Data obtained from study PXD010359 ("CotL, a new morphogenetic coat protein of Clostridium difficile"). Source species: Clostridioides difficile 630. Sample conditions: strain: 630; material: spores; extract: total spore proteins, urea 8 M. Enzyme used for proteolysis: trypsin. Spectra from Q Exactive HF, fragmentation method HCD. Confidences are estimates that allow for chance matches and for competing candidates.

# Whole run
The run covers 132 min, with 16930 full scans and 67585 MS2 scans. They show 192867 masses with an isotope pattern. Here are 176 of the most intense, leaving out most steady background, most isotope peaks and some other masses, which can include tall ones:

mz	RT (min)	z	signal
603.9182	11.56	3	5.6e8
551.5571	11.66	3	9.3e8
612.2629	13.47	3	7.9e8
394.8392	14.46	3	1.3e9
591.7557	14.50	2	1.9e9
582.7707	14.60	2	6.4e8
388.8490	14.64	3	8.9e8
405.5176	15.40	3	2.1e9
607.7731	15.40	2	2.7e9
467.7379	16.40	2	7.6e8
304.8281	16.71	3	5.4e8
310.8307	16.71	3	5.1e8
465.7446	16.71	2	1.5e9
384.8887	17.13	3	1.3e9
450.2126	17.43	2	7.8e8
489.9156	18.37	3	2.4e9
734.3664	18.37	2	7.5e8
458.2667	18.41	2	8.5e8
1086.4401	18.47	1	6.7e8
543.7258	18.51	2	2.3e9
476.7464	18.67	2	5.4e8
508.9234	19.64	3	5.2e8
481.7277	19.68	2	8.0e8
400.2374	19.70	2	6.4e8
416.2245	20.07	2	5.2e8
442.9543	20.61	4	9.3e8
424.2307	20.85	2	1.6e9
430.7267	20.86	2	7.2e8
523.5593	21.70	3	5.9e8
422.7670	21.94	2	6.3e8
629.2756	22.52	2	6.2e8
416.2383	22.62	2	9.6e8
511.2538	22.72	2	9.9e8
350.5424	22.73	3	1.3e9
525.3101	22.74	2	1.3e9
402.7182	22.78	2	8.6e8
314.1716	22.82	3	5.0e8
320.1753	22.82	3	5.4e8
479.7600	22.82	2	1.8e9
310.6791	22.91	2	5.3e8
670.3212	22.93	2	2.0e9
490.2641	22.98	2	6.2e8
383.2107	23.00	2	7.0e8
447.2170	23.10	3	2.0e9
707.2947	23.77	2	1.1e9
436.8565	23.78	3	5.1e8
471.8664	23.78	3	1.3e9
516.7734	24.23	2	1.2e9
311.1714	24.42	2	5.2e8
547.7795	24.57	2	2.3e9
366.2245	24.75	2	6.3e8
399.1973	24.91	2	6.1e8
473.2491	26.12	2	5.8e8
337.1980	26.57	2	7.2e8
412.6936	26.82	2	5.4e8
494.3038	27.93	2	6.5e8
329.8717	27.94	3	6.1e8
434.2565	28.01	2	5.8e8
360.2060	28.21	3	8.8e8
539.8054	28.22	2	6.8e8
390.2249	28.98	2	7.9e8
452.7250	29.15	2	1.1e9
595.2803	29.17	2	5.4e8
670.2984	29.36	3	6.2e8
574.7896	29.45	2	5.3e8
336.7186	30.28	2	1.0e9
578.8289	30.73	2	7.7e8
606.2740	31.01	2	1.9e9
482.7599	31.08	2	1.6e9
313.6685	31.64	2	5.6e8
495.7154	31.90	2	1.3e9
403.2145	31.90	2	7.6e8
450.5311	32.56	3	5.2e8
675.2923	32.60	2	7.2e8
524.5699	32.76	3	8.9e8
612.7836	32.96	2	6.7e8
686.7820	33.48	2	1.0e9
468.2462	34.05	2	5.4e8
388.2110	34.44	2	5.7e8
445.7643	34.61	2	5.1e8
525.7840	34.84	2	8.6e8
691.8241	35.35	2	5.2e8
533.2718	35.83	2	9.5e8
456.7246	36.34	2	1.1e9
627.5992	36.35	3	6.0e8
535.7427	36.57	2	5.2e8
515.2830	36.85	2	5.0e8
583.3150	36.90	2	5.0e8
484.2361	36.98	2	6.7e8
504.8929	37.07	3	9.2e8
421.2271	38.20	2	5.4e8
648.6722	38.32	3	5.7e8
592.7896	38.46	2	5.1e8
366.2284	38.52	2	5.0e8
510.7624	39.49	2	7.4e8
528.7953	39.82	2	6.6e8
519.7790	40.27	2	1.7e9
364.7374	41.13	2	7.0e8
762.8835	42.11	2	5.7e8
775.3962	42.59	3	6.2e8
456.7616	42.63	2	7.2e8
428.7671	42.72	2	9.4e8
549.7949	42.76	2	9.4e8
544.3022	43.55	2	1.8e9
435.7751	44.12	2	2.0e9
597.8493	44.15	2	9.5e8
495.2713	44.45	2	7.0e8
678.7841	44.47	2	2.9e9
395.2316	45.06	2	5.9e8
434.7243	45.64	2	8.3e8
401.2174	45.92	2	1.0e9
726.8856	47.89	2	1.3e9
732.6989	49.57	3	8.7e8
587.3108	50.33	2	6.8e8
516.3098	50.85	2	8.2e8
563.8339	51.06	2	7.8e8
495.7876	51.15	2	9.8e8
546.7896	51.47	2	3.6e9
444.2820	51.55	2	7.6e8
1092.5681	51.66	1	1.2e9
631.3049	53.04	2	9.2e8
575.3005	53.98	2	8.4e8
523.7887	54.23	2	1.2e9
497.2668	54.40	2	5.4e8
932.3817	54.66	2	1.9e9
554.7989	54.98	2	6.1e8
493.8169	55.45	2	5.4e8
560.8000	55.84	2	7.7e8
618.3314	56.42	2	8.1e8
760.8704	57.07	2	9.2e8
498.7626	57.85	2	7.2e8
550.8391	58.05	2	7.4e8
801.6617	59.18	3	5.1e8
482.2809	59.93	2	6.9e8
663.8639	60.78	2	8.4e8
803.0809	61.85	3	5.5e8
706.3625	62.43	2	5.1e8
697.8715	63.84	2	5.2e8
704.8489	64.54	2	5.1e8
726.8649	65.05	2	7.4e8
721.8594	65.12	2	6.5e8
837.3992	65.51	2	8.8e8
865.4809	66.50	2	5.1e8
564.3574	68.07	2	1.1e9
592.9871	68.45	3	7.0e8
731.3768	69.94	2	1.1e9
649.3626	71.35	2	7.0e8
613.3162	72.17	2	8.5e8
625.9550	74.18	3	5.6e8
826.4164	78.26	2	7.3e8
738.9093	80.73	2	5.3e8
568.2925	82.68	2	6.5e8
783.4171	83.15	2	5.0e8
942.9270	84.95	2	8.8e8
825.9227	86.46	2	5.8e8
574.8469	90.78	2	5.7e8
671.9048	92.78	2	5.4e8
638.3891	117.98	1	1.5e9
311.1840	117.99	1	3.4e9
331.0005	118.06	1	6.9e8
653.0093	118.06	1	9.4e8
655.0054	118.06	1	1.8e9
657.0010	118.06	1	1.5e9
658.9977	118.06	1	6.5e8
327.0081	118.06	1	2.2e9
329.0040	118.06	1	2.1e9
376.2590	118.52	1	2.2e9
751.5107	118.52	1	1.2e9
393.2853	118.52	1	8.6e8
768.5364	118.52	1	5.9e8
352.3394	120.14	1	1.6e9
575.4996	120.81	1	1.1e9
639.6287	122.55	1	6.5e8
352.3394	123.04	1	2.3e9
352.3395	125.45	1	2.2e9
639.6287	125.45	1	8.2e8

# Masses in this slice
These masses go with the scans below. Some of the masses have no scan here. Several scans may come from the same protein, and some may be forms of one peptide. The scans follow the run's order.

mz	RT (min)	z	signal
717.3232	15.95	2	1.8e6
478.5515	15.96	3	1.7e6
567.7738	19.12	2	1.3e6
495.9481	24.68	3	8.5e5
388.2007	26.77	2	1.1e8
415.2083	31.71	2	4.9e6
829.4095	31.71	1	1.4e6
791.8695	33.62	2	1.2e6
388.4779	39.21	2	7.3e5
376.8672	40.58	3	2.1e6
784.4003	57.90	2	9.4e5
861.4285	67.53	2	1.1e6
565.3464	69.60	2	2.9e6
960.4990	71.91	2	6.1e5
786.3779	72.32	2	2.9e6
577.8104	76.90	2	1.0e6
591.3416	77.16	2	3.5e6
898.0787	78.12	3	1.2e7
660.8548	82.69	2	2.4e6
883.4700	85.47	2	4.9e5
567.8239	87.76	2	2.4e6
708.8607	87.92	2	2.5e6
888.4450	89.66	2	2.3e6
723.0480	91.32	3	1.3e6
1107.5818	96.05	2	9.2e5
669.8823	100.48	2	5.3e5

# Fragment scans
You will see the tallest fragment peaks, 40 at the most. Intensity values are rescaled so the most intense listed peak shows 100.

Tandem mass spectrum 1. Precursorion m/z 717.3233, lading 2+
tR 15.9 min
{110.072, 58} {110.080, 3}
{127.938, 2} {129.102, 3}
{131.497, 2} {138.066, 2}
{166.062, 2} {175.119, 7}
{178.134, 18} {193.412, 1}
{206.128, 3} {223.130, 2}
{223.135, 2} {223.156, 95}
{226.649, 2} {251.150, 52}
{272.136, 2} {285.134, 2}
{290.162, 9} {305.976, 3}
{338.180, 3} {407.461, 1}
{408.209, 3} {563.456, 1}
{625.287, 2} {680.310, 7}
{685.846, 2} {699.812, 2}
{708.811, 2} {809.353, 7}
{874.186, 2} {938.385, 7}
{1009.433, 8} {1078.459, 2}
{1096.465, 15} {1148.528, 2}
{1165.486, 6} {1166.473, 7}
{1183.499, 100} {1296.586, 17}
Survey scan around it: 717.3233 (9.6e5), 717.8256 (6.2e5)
Peptide candidates:
1. HISSAEENNYNR [almost certain]
Protein: Cell wall hydrolase/autolysin (CD630_09720, Q183X8)
Fragment annotation: 110.072: immonium H; 175.119: y1; 223.156: a2; 251.150: b2; 272.136: y2-17; 338.180: b3; 625.287: b6; 680.310: y5; 708.811: prec-17(2+); 809.353: y6; 938.385: y7; 1009.433: y8; 1078.459: y9-18; 1096.465: y9; 1165.486: y10-18; 1166.473: y10-17; 1183.499: y10; 1296.586: y11

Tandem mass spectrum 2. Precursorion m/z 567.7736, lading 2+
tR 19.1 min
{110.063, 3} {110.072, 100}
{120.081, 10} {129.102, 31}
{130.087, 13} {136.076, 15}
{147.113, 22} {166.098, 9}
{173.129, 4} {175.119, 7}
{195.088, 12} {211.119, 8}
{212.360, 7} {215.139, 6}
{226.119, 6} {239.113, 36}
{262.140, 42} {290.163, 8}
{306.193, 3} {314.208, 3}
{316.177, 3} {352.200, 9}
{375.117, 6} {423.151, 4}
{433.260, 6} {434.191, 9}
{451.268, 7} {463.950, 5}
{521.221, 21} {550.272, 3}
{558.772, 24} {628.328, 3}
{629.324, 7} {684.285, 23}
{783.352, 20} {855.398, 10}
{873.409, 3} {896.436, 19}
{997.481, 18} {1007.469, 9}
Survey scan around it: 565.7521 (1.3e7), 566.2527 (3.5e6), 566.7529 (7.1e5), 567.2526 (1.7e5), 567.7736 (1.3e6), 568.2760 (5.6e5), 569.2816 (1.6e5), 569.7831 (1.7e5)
Peptide candidates:
1. HTIVYSGDDK [almost certain]
Protein: Cell wall hydrolase/autolysin (CD630_09720, Q183X8)
Fragment annotation: 110.072: immonium H; 129.102: y1-18; 130.087: y1-17; 136.076: immonium Y; 147.113: y1; 211.119: a2; 215.139: int(TI); 239.113: b2; 262.140: y2; 314.208: int(TIV); 352.200: b3; 375.117: int(SGDD); 423.151: int(YSGD); 433.260: b4-18; 434.191: y4; 451.268: b4; 521.221: y5; 558.772: prec-18(2+); 684.285: y6; 783.352: y7; 855.398: b8-18; 873.409: b8; 896.436: y8; 997.481: y9

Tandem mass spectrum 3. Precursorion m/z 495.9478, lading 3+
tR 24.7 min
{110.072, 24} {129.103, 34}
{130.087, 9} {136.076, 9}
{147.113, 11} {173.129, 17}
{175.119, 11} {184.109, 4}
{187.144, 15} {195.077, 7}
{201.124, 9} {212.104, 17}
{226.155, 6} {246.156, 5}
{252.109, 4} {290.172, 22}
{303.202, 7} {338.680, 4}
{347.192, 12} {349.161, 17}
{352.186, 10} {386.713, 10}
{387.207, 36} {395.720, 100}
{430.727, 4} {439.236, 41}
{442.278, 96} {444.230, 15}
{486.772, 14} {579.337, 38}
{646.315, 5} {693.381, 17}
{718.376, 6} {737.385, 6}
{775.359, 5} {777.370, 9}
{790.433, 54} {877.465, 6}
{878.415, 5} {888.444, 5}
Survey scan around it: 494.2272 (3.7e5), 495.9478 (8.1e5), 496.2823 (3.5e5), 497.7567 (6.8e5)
Peptide candidates: unassigned

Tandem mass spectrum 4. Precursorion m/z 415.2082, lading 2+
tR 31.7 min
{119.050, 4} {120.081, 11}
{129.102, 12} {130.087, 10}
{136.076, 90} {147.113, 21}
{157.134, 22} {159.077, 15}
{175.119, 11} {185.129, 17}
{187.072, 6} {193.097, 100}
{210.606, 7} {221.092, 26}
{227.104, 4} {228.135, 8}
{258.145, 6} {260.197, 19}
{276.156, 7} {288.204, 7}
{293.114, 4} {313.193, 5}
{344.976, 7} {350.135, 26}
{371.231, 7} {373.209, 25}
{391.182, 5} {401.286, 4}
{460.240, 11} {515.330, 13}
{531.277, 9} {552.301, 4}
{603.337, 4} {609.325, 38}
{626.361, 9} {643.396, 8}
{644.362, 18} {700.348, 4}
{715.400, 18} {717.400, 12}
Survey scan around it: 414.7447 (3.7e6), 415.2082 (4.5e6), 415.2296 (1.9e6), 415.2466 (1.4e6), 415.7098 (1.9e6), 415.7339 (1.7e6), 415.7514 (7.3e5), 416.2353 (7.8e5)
Peptide candidates:
1. GYGYEIK [highly likely]
Protein: 23S rRNA (Uracil(1939)-C(5))-methyltransferase RlmD (rlmD, A0A9P4DA28)
Fragment annotation: 129.102: y1-18; 130.087: y1-17; 136.076: immonium Y; 147.113: y1; 193.097: a2; 221.092: b2; 260.197: y2; 293.114: int(YE); 350.135: int(GYE); 371.231: y3-18; 552.301: y4; 609.325: y5

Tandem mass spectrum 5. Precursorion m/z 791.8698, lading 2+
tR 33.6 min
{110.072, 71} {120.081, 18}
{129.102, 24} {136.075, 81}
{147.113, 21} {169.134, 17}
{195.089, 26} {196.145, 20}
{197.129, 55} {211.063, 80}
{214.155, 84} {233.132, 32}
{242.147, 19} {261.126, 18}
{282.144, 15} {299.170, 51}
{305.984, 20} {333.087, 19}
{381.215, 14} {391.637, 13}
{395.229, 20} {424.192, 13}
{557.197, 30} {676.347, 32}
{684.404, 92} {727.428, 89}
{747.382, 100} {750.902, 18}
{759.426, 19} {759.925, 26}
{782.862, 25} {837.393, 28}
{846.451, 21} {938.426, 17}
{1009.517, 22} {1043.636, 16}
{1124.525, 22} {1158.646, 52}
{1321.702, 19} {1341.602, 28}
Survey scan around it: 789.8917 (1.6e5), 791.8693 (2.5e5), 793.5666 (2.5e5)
Peptide candidates:
1. QIGC(+57.02)DYVATGHYAK [almost certain]
Protein: tRNA-specific 2-thiouridylase MnmA (mnmA, Q18BE2)
Fragment annotation: 110.072: immonium H; 129.102: y1-18; 136.075: immonium Y; 147.113: y1; 195.089: int(GH); 214.155: a2; 242.147: b2; 282.144: b3-17; 299.170: b3; 333.087: int(GC(+57.02)D); 381.215: y3; 557.197: b5-17; 676.347: y6; 747.382: y7; 782.862: prec-18(2+); 846.451: y8; 1009.517: y9; 1124.525: y10; 1341.602: y12

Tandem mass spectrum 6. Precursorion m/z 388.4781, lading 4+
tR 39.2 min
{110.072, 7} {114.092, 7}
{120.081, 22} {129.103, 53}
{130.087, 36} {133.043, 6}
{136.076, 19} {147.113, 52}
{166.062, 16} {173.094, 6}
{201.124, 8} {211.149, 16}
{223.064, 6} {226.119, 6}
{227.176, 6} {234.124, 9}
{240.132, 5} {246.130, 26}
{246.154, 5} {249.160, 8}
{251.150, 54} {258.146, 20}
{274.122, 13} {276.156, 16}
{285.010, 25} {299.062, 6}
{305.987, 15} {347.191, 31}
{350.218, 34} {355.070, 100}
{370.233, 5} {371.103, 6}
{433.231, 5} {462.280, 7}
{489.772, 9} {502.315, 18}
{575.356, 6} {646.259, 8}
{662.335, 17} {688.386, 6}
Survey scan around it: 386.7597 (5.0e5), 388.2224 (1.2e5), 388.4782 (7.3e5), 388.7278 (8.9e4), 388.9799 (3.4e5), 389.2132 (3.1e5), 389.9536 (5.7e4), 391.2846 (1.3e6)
Peptide candidates:
1. IHVVTANKDLLAEK [almost certain]
Protein: Homoserine dehydrogenase (hom1, Q18B25)
Fragment annotation: 110.072: immonium H; 129.103: y1-18; 130.087: y1-17; 147.113: y1; 251.150: b2; 258.146: y2-18; 276.156: y2; 347.191: y3; 350.218: b3; 489.772: b9(2+); 688.386: y6

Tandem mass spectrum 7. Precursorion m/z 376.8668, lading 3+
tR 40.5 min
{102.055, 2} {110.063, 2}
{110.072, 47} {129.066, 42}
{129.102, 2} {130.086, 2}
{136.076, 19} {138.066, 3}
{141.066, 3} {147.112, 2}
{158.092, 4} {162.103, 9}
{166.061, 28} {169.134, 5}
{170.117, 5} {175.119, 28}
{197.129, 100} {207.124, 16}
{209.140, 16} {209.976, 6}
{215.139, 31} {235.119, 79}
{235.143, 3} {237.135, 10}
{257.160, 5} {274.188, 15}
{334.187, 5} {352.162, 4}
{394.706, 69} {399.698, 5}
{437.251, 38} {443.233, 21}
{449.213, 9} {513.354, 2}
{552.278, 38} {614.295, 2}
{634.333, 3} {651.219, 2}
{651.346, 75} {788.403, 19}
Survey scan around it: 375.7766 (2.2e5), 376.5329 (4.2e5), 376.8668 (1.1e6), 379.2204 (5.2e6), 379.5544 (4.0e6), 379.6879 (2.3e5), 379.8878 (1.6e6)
Peptide candidates: no confident match

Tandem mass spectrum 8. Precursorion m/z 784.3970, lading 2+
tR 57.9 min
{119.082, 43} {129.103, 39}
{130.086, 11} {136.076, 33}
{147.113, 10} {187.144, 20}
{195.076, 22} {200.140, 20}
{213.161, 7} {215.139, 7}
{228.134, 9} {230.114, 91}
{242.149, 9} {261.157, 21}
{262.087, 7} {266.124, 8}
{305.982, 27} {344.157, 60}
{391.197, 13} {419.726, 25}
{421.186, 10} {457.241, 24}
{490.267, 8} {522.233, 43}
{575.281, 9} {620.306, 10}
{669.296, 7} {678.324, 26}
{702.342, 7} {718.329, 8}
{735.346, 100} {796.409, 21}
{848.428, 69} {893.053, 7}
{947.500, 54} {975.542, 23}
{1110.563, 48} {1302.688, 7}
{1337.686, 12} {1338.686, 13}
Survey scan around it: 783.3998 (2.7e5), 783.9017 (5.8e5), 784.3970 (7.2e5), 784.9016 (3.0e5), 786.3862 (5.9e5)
Peptide candidates:
1. TQNLYVIGGVTC(+57.02)NK picked at isotope +1 [highly likely]
Protein: Cell wall hydrolase/autolysin (CD630_09720, Q183X8)
Fragment annotation: 129.103: y1-18; 130.086: y1-17; 136.076: immonium Y; 147.113: y1; 200.140: int(NL-28); 213.161: int(VI); 228.134: int(NL); 230.114: b2; 261.157: y2; 262.087: int(TC(+57.02)); 344.157: b3; 391.197: int(NLY); 421.186: y3; 457.241: b4; 490.267: int(NLYV); 522.233: y4; 620.306: b5; 678.324: y6; 702.342: b6-17; 718.329: y7-17; 735.346: y7; 848.428: y8; 947.500: y9; 1110.563: y10; 1337.686: y12; 1338.686: y12 isotope

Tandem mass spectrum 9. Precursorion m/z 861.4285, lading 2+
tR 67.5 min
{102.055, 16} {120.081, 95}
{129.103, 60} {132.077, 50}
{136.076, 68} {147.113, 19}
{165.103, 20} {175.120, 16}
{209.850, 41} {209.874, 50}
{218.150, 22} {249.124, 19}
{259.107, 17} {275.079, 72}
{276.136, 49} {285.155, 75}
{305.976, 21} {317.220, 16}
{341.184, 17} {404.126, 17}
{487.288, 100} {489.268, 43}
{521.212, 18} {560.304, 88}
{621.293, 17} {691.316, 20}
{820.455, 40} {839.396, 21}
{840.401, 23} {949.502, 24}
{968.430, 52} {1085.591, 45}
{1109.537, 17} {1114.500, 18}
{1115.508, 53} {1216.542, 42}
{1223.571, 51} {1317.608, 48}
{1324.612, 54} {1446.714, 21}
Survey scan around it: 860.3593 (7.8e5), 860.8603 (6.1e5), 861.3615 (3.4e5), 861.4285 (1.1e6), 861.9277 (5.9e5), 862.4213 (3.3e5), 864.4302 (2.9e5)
Peptide candidates:
1. LNGLTNC(+57.02)EFIAGDVAK [almost certain]
Protein: 23S rRNA (Uracil(1939)-C(5))-methyltransferase RlmD (rlmD, A0A9P4DA28)
Fragment annotation: 102.055: immonium E; 120.081: immonium F; 129.103: y1-18; 147.113: y1; 218.150: y2; 285.155: b3; 317.220: y3; 489.268: y5; 560.304: y6; 820.455: y8; 949.502: y9; 1109.537: y10; 1223.571: y11; 1324.612: y12
Further peaks fit a co-eluting peptide: NC(+57.02)ETTFEFAVC(+57.02)GER (2+), giving 175.120: y1; 275.079: b2; 404.126: b3; 521.212: y4; 691.316: y6; 1114.500: y9

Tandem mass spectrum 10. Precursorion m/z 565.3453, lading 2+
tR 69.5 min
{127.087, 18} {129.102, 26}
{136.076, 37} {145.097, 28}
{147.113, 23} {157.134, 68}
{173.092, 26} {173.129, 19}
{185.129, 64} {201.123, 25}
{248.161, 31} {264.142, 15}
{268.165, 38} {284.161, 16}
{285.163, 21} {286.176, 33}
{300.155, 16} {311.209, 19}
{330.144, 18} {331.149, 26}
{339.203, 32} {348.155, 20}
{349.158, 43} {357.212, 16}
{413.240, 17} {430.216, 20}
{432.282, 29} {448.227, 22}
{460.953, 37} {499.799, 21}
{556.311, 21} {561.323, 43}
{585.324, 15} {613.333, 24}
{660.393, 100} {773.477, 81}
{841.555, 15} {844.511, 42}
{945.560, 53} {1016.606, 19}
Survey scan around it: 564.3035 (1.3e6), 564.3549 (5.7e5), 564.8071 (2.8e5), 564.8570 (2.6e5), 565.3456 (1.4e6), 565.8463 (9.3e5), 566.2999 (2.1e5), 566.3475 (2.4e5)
Peptide candidates:
1. LATAIVEAITK [almost certain]
Protein: Cell wall hydrolase/autolysin (CD630_09720, Q183X8)
Fragment annotation: 129.102: y1-18; 145.097: int(AT-28); 147.113: y1; 157.134: a2; 173.092: int(AT); 185.129: b2; 248.161: y2; 268.165: b3-18; 286.176: b3; 300.155: int(VEA); 339.203: b4-18; 357.212: b4; 413.240: int(AIVE); 432.282: y4; 499.799: y10-18(2+); 561.323: y5; 660.393: y6; 773.477: y7; 844.511: y8; 945.560: y9; 1016.606: y10

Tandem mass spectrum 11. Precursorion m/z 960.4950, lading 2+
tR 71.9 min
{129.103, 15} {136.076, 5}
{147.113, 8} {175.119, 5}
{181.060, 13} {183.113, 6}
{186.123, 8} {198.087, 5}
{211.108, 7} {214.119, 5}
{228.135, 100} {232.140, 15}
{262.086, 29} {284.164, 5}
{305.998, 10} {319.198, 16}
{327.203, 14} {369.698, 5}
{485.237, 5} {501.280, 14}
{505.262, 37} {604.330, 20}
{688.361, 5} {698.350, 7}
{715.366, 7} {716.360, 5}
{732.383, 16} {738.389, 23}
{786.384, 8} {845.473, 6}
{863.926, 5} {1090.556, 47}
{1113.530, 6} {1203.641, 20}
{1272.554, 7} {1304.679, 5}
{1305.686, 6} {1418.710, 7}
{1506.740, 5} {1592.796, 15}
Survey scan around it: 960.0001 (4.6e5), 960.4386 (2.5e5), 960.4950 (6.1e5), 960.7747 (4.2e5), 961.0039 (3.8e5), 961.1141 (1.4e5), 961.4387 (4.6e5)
Peptide candidates:
1. INVSSNTIMNLQVGEATK picked at isotope +1 [almost certain]
Protein: Holliday junction branch migration complex subunit RuvA (ruvA, Q183P4)
Fragment annotation: 129.103: y1-18; 147.113: y1; 186.123: int(NV-28); 211.108: b2-17; 214.119: int(NV); 228.135: b2; 319.198: y3; 327.203: b3; 505.262: y5; 604.330: y6; 688.361: a7; 698.350: b7-18; 715.366: y7-17; 716.360: b7; 732.383: y7; 845.473: y8; 1090.556: y10; 1203.641: y11; 1304.679: y12; 1305.686: y12 isotope; 1592.796: y15

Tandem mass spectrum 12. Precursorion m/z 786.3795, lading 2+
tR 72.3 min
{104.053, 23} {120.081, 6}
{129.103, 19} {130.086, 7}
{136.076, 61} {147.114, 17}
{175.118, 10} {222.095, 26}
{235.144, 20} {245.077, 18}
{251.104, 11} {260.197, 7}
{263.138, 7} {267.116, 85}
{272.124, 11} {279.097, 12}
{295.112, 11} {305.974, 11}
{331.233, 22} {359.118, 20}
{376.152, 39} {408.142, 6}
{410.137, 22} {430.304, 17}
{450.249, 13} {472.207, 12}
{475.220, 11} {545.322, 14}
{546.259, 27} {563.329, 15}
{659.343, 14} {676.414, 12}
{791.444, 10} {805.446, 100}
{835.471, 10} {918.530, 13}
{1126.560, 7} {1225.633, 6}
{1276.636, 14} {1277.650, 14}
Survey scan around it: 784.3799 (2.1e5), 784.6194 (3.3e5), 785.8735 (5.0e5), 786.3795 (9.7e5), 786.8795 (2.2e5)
Peptide candidates:
1. MYDENLPYDVALK picked at isotope +1 [almost certain]
Protein: Homoserine dehydrogenase (hom1, Q18B25)
Fragment annotation: 104.053: immonium M; 129.103: y1-18; 130.086: y1-17; 136.076: immonium Y; 147.114: y1; 245.077: int(DE); 251.104: int(YD-28); 260.197: y2; 267.116: a2; 279.097: int(YD); 295.112: b2; 331.233: y3; 359.118: int(DEN); 376.152: int(PYD); 408.142: int(YDE); 410.137: b3; 430.304: y4; 472.207: int(DENL); 475.220: int(PYDV); 545.322: y5; 546.259: int(PYDVA); 659.343: int(PYDVAL); 805.446: y7; 918.530: y8; 1276.636: y11

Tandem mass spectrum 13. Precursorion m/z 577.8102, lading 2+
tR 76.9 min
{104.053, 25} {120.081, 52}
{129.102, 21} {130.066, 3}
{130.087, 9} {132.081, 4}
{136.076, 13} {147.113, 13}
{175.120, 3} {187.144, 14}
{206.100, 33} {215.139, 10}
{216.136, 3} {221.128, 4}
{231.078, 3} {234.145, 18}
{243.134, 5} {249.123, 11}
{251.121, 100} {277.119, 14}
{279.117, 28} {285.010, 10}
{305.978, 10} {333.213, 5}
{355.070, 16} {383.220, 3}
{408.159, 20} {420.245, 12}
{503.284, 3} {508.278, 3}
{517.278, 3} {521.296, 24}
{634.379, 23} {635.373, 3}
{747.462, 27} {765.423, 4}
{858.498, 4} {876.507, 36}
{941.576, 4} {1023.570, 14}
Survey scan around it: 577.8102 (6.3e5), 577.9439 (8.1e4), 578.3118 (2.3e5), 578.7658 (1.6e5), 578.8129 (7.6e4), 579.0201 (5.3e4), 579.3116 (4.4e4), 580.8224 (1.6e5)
Peptide candidates:
1. MFELLTSVSK [almost certain]
Protein: Holliday junction branch migration complex subunit RuvA (ruvA, Q183P4)
Fragment annotation: 104.053: immonium M; 120.081: immonium F; 129.102: y1-18; 130.087: y1-17; 147.113: y1; 187.144: int(LT-28); 215.139: int(LT); 216.136: y2-18; 234.145: y2; 243.134: int(EL); 249.123: int(FE-28); 251.121: a2; 277.119: int(FE); 279.117: b2; 333.213: y3; 408.159: b3; 420.245: y4; 503.284: y5-18; 521.296: y5; 634.379: y6; 747.462: y7; 858.498: y8-18; 876.507: y8; 1023.570: y9

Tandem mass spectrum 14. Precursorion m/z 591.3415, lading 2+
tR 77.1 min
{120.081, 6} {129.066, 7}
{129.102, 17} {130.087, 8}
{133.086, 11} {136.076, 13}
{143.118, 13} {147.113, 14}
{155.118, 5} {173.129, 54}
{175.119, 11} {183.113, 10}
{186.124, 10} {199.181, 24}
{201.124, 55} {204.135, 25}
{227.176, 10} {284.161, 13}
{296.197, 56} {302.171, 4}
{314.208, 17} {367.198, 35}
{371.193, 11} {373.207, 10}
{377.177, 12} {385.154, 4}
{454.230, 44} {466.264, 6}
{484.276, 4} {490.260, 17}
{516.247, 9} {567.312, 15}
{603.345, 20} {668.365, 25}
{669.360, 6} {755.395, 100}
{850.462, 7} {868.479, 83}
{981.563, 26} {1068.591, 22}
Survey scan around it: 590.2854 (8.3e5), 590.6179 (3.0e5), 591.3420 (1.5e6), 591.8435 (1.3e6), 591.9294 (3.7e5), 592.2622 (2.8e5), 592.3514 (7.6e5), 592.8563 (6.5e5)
Peptide candidates:
1. LSILSTLSYGK [almost certain]
Protein: Homoserine dehydrogenase (hom1, Q18B25)
Fragment annotation: 129.102: y1-18; 130.087: y1-17; 136.076: immonium Y; 147.113: y1; 173.129: a2; 183.113: b2-18; 186.124: y2-18; 199.181: int(IL-28); 201.124: b2; 204.135: y2; 227.176: int(IL); 284.161: y5(2+); 296.197: b3-18; 302.171: int(LST); 314.208: b3; 367.198: y3; 454.230: y4; 567.312: y5; 668.365: y6; 755.395: y7; 850.462: y8-18; 868.479: y8; 981.563: y9; 1068.591: y10

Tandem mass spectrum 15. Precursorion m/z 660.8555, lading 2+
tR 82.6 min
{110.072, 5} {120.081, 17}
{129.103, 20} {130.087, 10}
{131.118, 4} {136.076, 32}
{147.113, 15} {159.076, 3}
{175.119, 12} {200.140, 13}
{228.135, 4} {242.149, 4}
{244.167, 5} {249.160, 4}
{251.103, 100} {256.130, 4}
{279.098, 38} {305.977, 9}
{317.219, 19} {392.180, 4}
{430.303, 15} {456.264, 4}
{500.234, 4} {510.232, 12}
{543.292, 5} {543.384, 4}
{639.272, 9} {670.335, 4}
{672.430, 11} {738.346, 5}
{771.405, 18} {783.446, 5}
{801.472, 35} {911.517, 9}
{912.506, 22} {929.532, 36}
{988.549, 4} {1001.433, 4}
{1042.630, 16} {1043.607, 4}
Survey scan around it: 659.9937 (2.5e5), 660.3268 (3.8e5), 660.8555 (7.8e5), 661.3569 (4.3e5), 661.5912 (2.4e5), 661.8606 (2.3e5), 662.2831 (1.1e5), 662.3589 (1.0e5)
Peptide candidates:
1. DYIQEEILGLK [almost certain]
Protein: 23S rRNA (Uracil(1939)-C(5))-methyltransferase RlmD (rlmD, A0A9P4DA28)
Fragment annotation: 129.103: y1-18; 130.087: y1-17; 136.076: immonium Y; 147.113: y1; 242.149: int(IQ); 251.103: a2; 279.098: b2; 317.219: y3; 392.180: b3; 430.303: y4; 456.264: y8-18(2+); 500.234: int(IQEE); 543.384: y5; 672.430: y6; 801.472: y7; 911.517: y8-18; 912.506: y8-17; 929.532: y8

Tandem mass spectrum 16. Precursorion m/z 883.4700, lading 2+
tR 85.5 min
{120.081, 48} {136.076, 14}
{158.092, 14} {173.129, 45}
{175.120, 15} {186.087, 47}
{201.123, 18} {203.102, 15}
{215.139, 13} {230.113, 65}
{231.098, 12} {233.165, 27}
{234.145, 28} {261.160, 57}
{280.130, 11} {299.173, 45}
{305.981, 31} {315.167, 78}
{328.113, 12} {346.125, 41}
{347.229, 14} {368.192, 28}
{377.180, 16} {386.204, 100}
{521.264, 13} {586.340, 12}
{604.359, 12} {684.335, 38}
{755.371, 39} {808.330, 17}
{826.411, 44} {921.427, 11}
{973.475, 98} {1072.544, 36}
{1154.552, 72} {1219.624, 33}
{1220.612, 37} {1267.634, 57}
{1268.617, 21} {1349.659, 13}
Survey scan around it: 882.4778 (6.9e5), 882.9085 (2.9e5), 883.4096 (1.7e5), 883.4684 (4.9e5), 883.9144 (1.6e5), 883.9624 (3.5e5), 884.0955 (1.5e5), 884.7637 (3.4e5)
Peptide candidates:
1. SINAILN(+0.98)GTC(+57.02)NFILSK [more likely than not]
2. SINAILNGTC(+57.02)N(+0.98)FILSK [less likely]
Protein: Homoserine dehydrogenase (hom1, Q18B25), if the peptide is right
Fragment annotation (first sequence): 120.081: immonium F; 173.129: a2; 201.123: b2; 234.145: y2; 299.173: int(INA); 315.167: b3; 347.229: y3; 368.192: b4-18; 386.204: b4; 1154.552: y10; 1267.634: y11

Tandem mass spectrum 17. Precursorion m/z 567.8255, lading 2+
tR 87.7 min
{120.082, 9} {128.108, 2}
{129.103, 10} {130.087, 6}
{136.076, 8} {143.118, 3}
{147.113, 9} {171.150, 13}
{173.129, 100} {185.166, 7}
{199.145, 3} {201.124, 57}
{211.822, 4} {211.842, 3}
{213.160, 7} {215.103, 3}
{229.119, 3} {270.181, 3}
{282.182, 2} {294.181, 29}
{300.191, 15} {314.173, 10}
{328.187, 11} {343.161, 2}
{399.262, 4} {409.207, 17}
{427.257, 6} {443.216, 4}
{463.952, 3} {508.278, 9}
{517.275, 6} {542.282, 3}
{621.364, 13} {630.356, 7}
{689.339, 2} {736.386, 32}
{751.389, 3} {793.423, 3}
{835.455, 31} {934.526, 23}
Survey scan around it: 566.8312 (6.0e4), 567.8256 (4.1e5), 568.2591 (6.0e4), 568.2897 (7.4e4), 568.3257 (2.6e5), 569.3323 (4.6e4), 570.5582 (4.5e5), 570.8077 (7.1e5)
Peptide candidates:
1. SLVVDLVDFK [almost certain]
Protein: 23S rRNA (Uracil(1939)-C(5))-methyltransferase RlmD (rlmD, A0A9P4DA28)
Fragment annotation: 120.082: immonium F; 129.103: y1-18; 130.087: y1-17; 147.113: y1; 171.150: int(VV-28); 173.129: a2; 185.166: int(LV-28); 199.145: int(VV); 201.124: b2; 213.160: int(LV); 215.103: int(VD); 229.119: int(DL); 282.182: b3-18; 294.181: y2; 300.191: b3; 314.173: int(VVD); 328.187: int(VDL); 399.262: b4; 409.207: y3; 427.257: int(LVVD); 443.216: int(DLVD); 508.278: y4; 621.364: y5; 736.386: y6; 835.455: y7; 934.526: y8

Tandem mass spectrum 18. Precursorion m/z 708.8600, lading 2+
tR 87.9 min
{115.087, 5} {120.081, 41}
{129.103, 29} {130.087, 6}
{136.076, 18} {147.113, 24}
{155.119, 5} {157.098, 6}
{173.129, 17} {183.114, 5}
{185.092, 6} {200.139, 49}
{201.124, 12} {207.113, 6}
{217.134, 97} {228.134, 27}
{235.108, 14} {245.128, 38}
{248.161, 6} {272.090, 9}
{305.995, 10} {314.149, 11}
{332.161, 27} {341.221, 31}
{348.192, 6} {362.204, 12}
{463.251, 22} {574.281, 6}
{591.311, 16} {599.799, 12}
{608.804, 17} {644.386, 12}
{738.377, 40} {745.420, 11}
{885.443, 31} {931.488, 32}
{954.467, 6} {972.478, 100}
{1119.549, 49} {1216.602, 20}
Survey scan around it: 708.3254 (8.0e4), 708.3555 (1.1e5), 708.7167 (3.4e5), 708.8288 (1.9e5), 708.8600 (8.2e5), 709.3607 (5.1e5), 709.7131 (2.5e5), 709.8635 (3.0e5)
Peptide candidates:
1. ISPFSFFQTNTK [almost certain]
Protein: 23S rRNA (Uracil(1939)-C(5))-methyltransferase RlmD (rlmD, A0A9P4DA28)
Fragment annotation: 120.081: immonium F; 129.103: y1-18; 130.087: y1-17; 147.113: y1; 157.098: int(SP-28); 173.129: a2; 183.114: b2-18; 185.092: int(SP); 201.124: b2; 207.113: int(FS-28); 217.134: int(PF-28); 235.108: int(FS); 245.128: int(PF); 248.161: y2; 314.149: int(SPF-18); 332.161: int(SPF); 362.204: y3; 463.251: y4; 574.281: y5-17; 591.311: y5; 599.799: y10-18(2+); 608.804: y10(2+); 738.377: y6; 885.443: y7; 954.467: b8; 972.478: y8; 1119.549: y9; 1216.602: y10

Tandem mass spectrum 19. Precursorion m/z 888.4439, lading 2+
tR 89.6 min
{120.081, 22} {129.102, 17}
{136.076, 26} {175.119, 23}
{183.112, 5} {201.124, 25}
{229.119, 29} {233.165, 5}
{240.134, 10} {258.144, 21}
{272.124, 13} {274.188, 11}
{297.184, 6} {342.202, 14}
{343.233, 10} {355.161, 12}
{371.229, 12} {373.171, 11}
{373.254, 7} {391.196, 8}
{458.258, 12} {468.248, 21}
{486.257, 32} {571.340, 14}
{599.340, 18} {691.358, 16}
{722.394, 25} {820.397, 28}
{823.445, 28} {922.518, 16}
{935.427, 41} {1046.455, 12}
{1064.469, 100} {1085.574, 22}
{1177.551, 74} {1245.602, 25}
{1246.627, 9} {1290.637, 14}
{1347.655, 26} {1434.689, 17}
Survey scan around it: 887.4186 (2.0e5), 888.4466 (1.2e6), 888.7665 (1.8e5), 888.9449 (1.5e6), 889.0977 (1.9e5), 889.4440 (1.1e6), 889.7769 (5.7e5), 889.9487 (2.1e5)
Peptide candidates:
1. LDLSGLIEDEC(+57.02)SAVVR [almost certain]
Protein: Homoserine dehydrogenase (hom1, Q18B25)
Fragment annotation: 175.119: y1; 201.124: a2; 229.119: b2; 240.134: int(LSG-18); 258.144: int(LSG); 274.188: y2; 342.202: b3; 371.229: int(LSGL); 373.171: int(DLSG); 373.254: y3; 458.258: a5; 468.248: b5-18; 486.257: b5; 599.340: b6; 691.358: y6; 820.397: y7; 935.427: y8; 1046.455: y9-18; 1064.469: y9; 1177.551: y10; 1290.637: y11; 1347.655: y12; 1434.689: y13

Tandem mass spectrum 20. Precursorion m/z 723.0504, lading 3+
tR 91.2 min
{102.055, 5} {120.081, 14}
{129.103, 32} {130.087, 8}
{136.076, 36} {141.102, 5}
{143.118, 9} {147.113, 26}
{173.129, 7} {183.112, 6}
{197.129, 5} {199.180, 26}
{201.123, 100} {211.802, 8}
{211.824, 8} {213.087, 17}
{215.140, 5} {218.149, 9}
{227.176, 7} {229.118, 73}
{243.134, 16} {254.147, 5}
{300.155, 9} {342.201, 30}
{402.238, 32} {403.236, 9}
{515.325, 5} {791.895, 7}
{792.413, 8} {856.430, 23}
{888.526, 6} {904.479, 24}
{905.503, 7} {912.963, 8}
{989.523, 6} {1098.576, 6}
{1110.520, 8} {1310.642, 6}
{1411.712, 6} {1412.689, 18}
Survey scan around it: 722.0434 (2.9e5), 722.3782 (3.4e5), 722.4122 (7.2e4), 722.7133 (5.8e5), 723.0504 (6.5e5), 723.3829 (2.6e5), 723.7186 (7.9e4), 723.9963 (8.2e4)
Peptide candidates:
1. DLLLEGITSIDEKDIEYAK picked at isotope +2 [highly likely]
Protein: Homoserine dehydrogenase (hom1, Q18B25)
Fragment annotation: 102.055: immonium E; 129.103: y1-18; 130.087: y1-17; 136.076: immonium Y; 147.113: y1; 197.129: int(IT-18); 199.180: int(LL-28); 201.123: a2; 215.140: int(IT); 218.149: y2; 227.176: int(LL); 229.118: b2; 243.134: int(LE); 300.155: int(LEG); 342.201: b3; 1110.520: y9; 1310.642: y11

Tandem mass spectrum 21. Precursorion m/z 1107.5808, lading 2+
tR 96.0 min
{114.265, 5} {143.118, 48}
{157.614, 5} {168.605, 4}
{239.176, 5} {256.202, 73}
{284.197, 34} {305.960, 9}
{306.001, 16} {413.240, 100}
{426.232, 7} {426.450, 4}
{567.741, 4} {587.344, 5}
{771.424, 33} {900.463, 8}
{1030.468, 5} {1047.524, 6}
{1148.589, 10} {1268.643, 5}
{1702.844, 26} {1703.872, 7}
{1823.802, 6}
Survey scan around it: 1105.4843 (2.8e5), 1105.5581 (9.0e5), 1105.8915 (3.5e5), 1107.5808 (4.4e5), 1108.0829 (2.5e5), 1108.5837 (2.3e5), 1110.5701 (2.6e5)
Peptide candidates: unknown

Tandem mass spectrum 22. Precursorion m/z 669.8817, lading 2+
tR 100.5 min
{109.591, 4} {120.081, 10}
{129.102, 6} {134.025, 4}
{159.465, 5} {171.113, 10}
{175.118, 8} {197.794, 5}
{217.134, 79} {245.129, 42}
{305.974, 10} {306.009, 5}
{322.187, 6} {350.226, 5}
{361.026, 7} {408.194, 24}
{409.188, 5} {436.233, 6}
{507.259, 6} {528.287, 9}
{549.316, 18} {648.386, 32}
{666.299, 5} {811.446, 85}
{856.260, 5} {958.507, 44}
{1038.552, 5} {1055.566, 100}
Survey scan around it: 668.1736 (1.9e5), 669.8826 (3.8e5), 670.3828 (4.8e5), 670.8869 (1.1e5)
Peptide candidates:
1. IGIPFYVLNFR [almost certain]
Protein: tRNA-specific 2-thiouridylase MnmA (mnmA, Q18BE2)
Fragment annotation: 120.081: immonium F; 171.113: b2; 175.118: y1; 217.134: int(PF-28); 245.129: int(PF); 322.187: y2; 408.194: int(PFY); 436.233: y3; 507.259: int(PFYV); 528.287: y8(2+); 549.316: y4; 648.386: y5; 811.446: y6; 958.507: y7; 1038.552: y8-17; 1055.566: y8

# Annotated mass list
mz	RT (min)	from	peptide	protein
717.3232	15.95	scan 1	HISSAEENNYNR	Cell wall hydrolase/autolysin (Q183X8)
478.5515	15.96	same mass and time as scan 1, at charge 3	HISSAEENNYNR	Cell wall hydrolase/autolysin (Q183X8)
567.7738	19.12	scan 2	HTIVYSGDDK	Cell wall hydrolase/autolysin (Q183X8)
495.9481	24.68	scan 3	unassigned	-
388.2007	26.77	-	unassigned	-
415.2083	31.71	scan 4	GYGYEIK	rlmD
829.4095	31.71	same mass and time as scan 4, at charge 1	GYGYEIK	rlmD
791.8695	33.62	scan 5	QIGC(+57.02)DYVATGHYAK	mnmA
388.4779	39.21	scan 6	IHVVTANKDLLAEK	hom1
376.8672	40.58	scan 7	unassigned	-
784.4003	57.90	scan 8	TQNLYVIGGVTC(+57.02)NK picked at isotope +1	Cell wall hydrolase/autolysin (Q183X8)
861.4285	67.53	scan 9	LNGLTNC(+57.02)EFIAGDVAK	rlmD
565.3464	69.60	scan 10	LATAIVEAITK	Cell wall hydrolase/autolysin (Q183X8)
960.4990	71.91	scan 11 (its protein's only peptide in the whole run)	INVSSNTIMNLQVGEATK picked at isotope +1	ruvA (rests on one peptide)
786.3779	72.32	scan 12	MYDENLPYDVALK picked at isotope +1	hom1
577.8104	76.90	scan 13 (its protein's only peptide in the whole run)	MFELLTSVSK	ruvA (rests on one peptide)
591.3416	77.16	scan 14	LSILSTLSYGK	hom1
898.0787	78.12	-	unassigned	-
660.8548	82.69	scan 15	DYIQEEILGLK	rlmD
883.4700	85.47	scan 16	SINAILN(+0.98)GTC(+57.02)NFILSK (uncertain)	hom1, if the peptide is right
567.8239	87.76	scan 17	SLVVDLVDFK	rlmD
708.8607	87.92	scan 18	ISPFSFFQTNTK	rlmD
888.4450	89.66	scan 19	LDLSGLIEDEC(+57.02)SAVVR	hom1
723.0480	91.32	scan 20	DLLLEGITSIDEKDIEYAK picked at isotope +2	hom1
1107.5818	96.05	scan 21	unassigned	-
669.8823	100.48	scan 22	IGIPFYVLNFR	mnmA

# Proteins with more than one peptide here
- Scans 1, 2, 8 and 10: 4 peptides of Cell wall hydrolase/autolysin (CD630_09720, Q183X8). These scans cover residues 159-181, 184-193 and 223-236 of its 271 residues.
- Scans 4, 9, 15, 17 and 18: 5 peptides of 23S rRNA (Uracil(1939)-C(5))-methyltransferase RlmD (rlmD, A0A9P4DA28). These scans cover residues 268-278, 281-292, 353-368 and 414-430 of its 545 residues.
- Scans 5 and 22: 2 peptides of tRNA-specific 2-thiouridylase MnmA (mnmA, Q18BE2). These scans cover residues 67-77 and 119-132 of its 361 residues.
- Scans 6, 12, 14, 19 and 20: 5 peptides of Homoserine dehydrogenase (hom1, Q18B25). These scans cover residues 87-100, 158-170, 195-205, 211-229 and 322-337 of its 401 residues. Scan 16 may belong here too.
- Scans 11 and 13: 2 peptides of Holliday junction branch migration complex subunit RuvA (ruvA, Q183P4). These scans cover residues 28-45 and 70-79 of its 200 residues.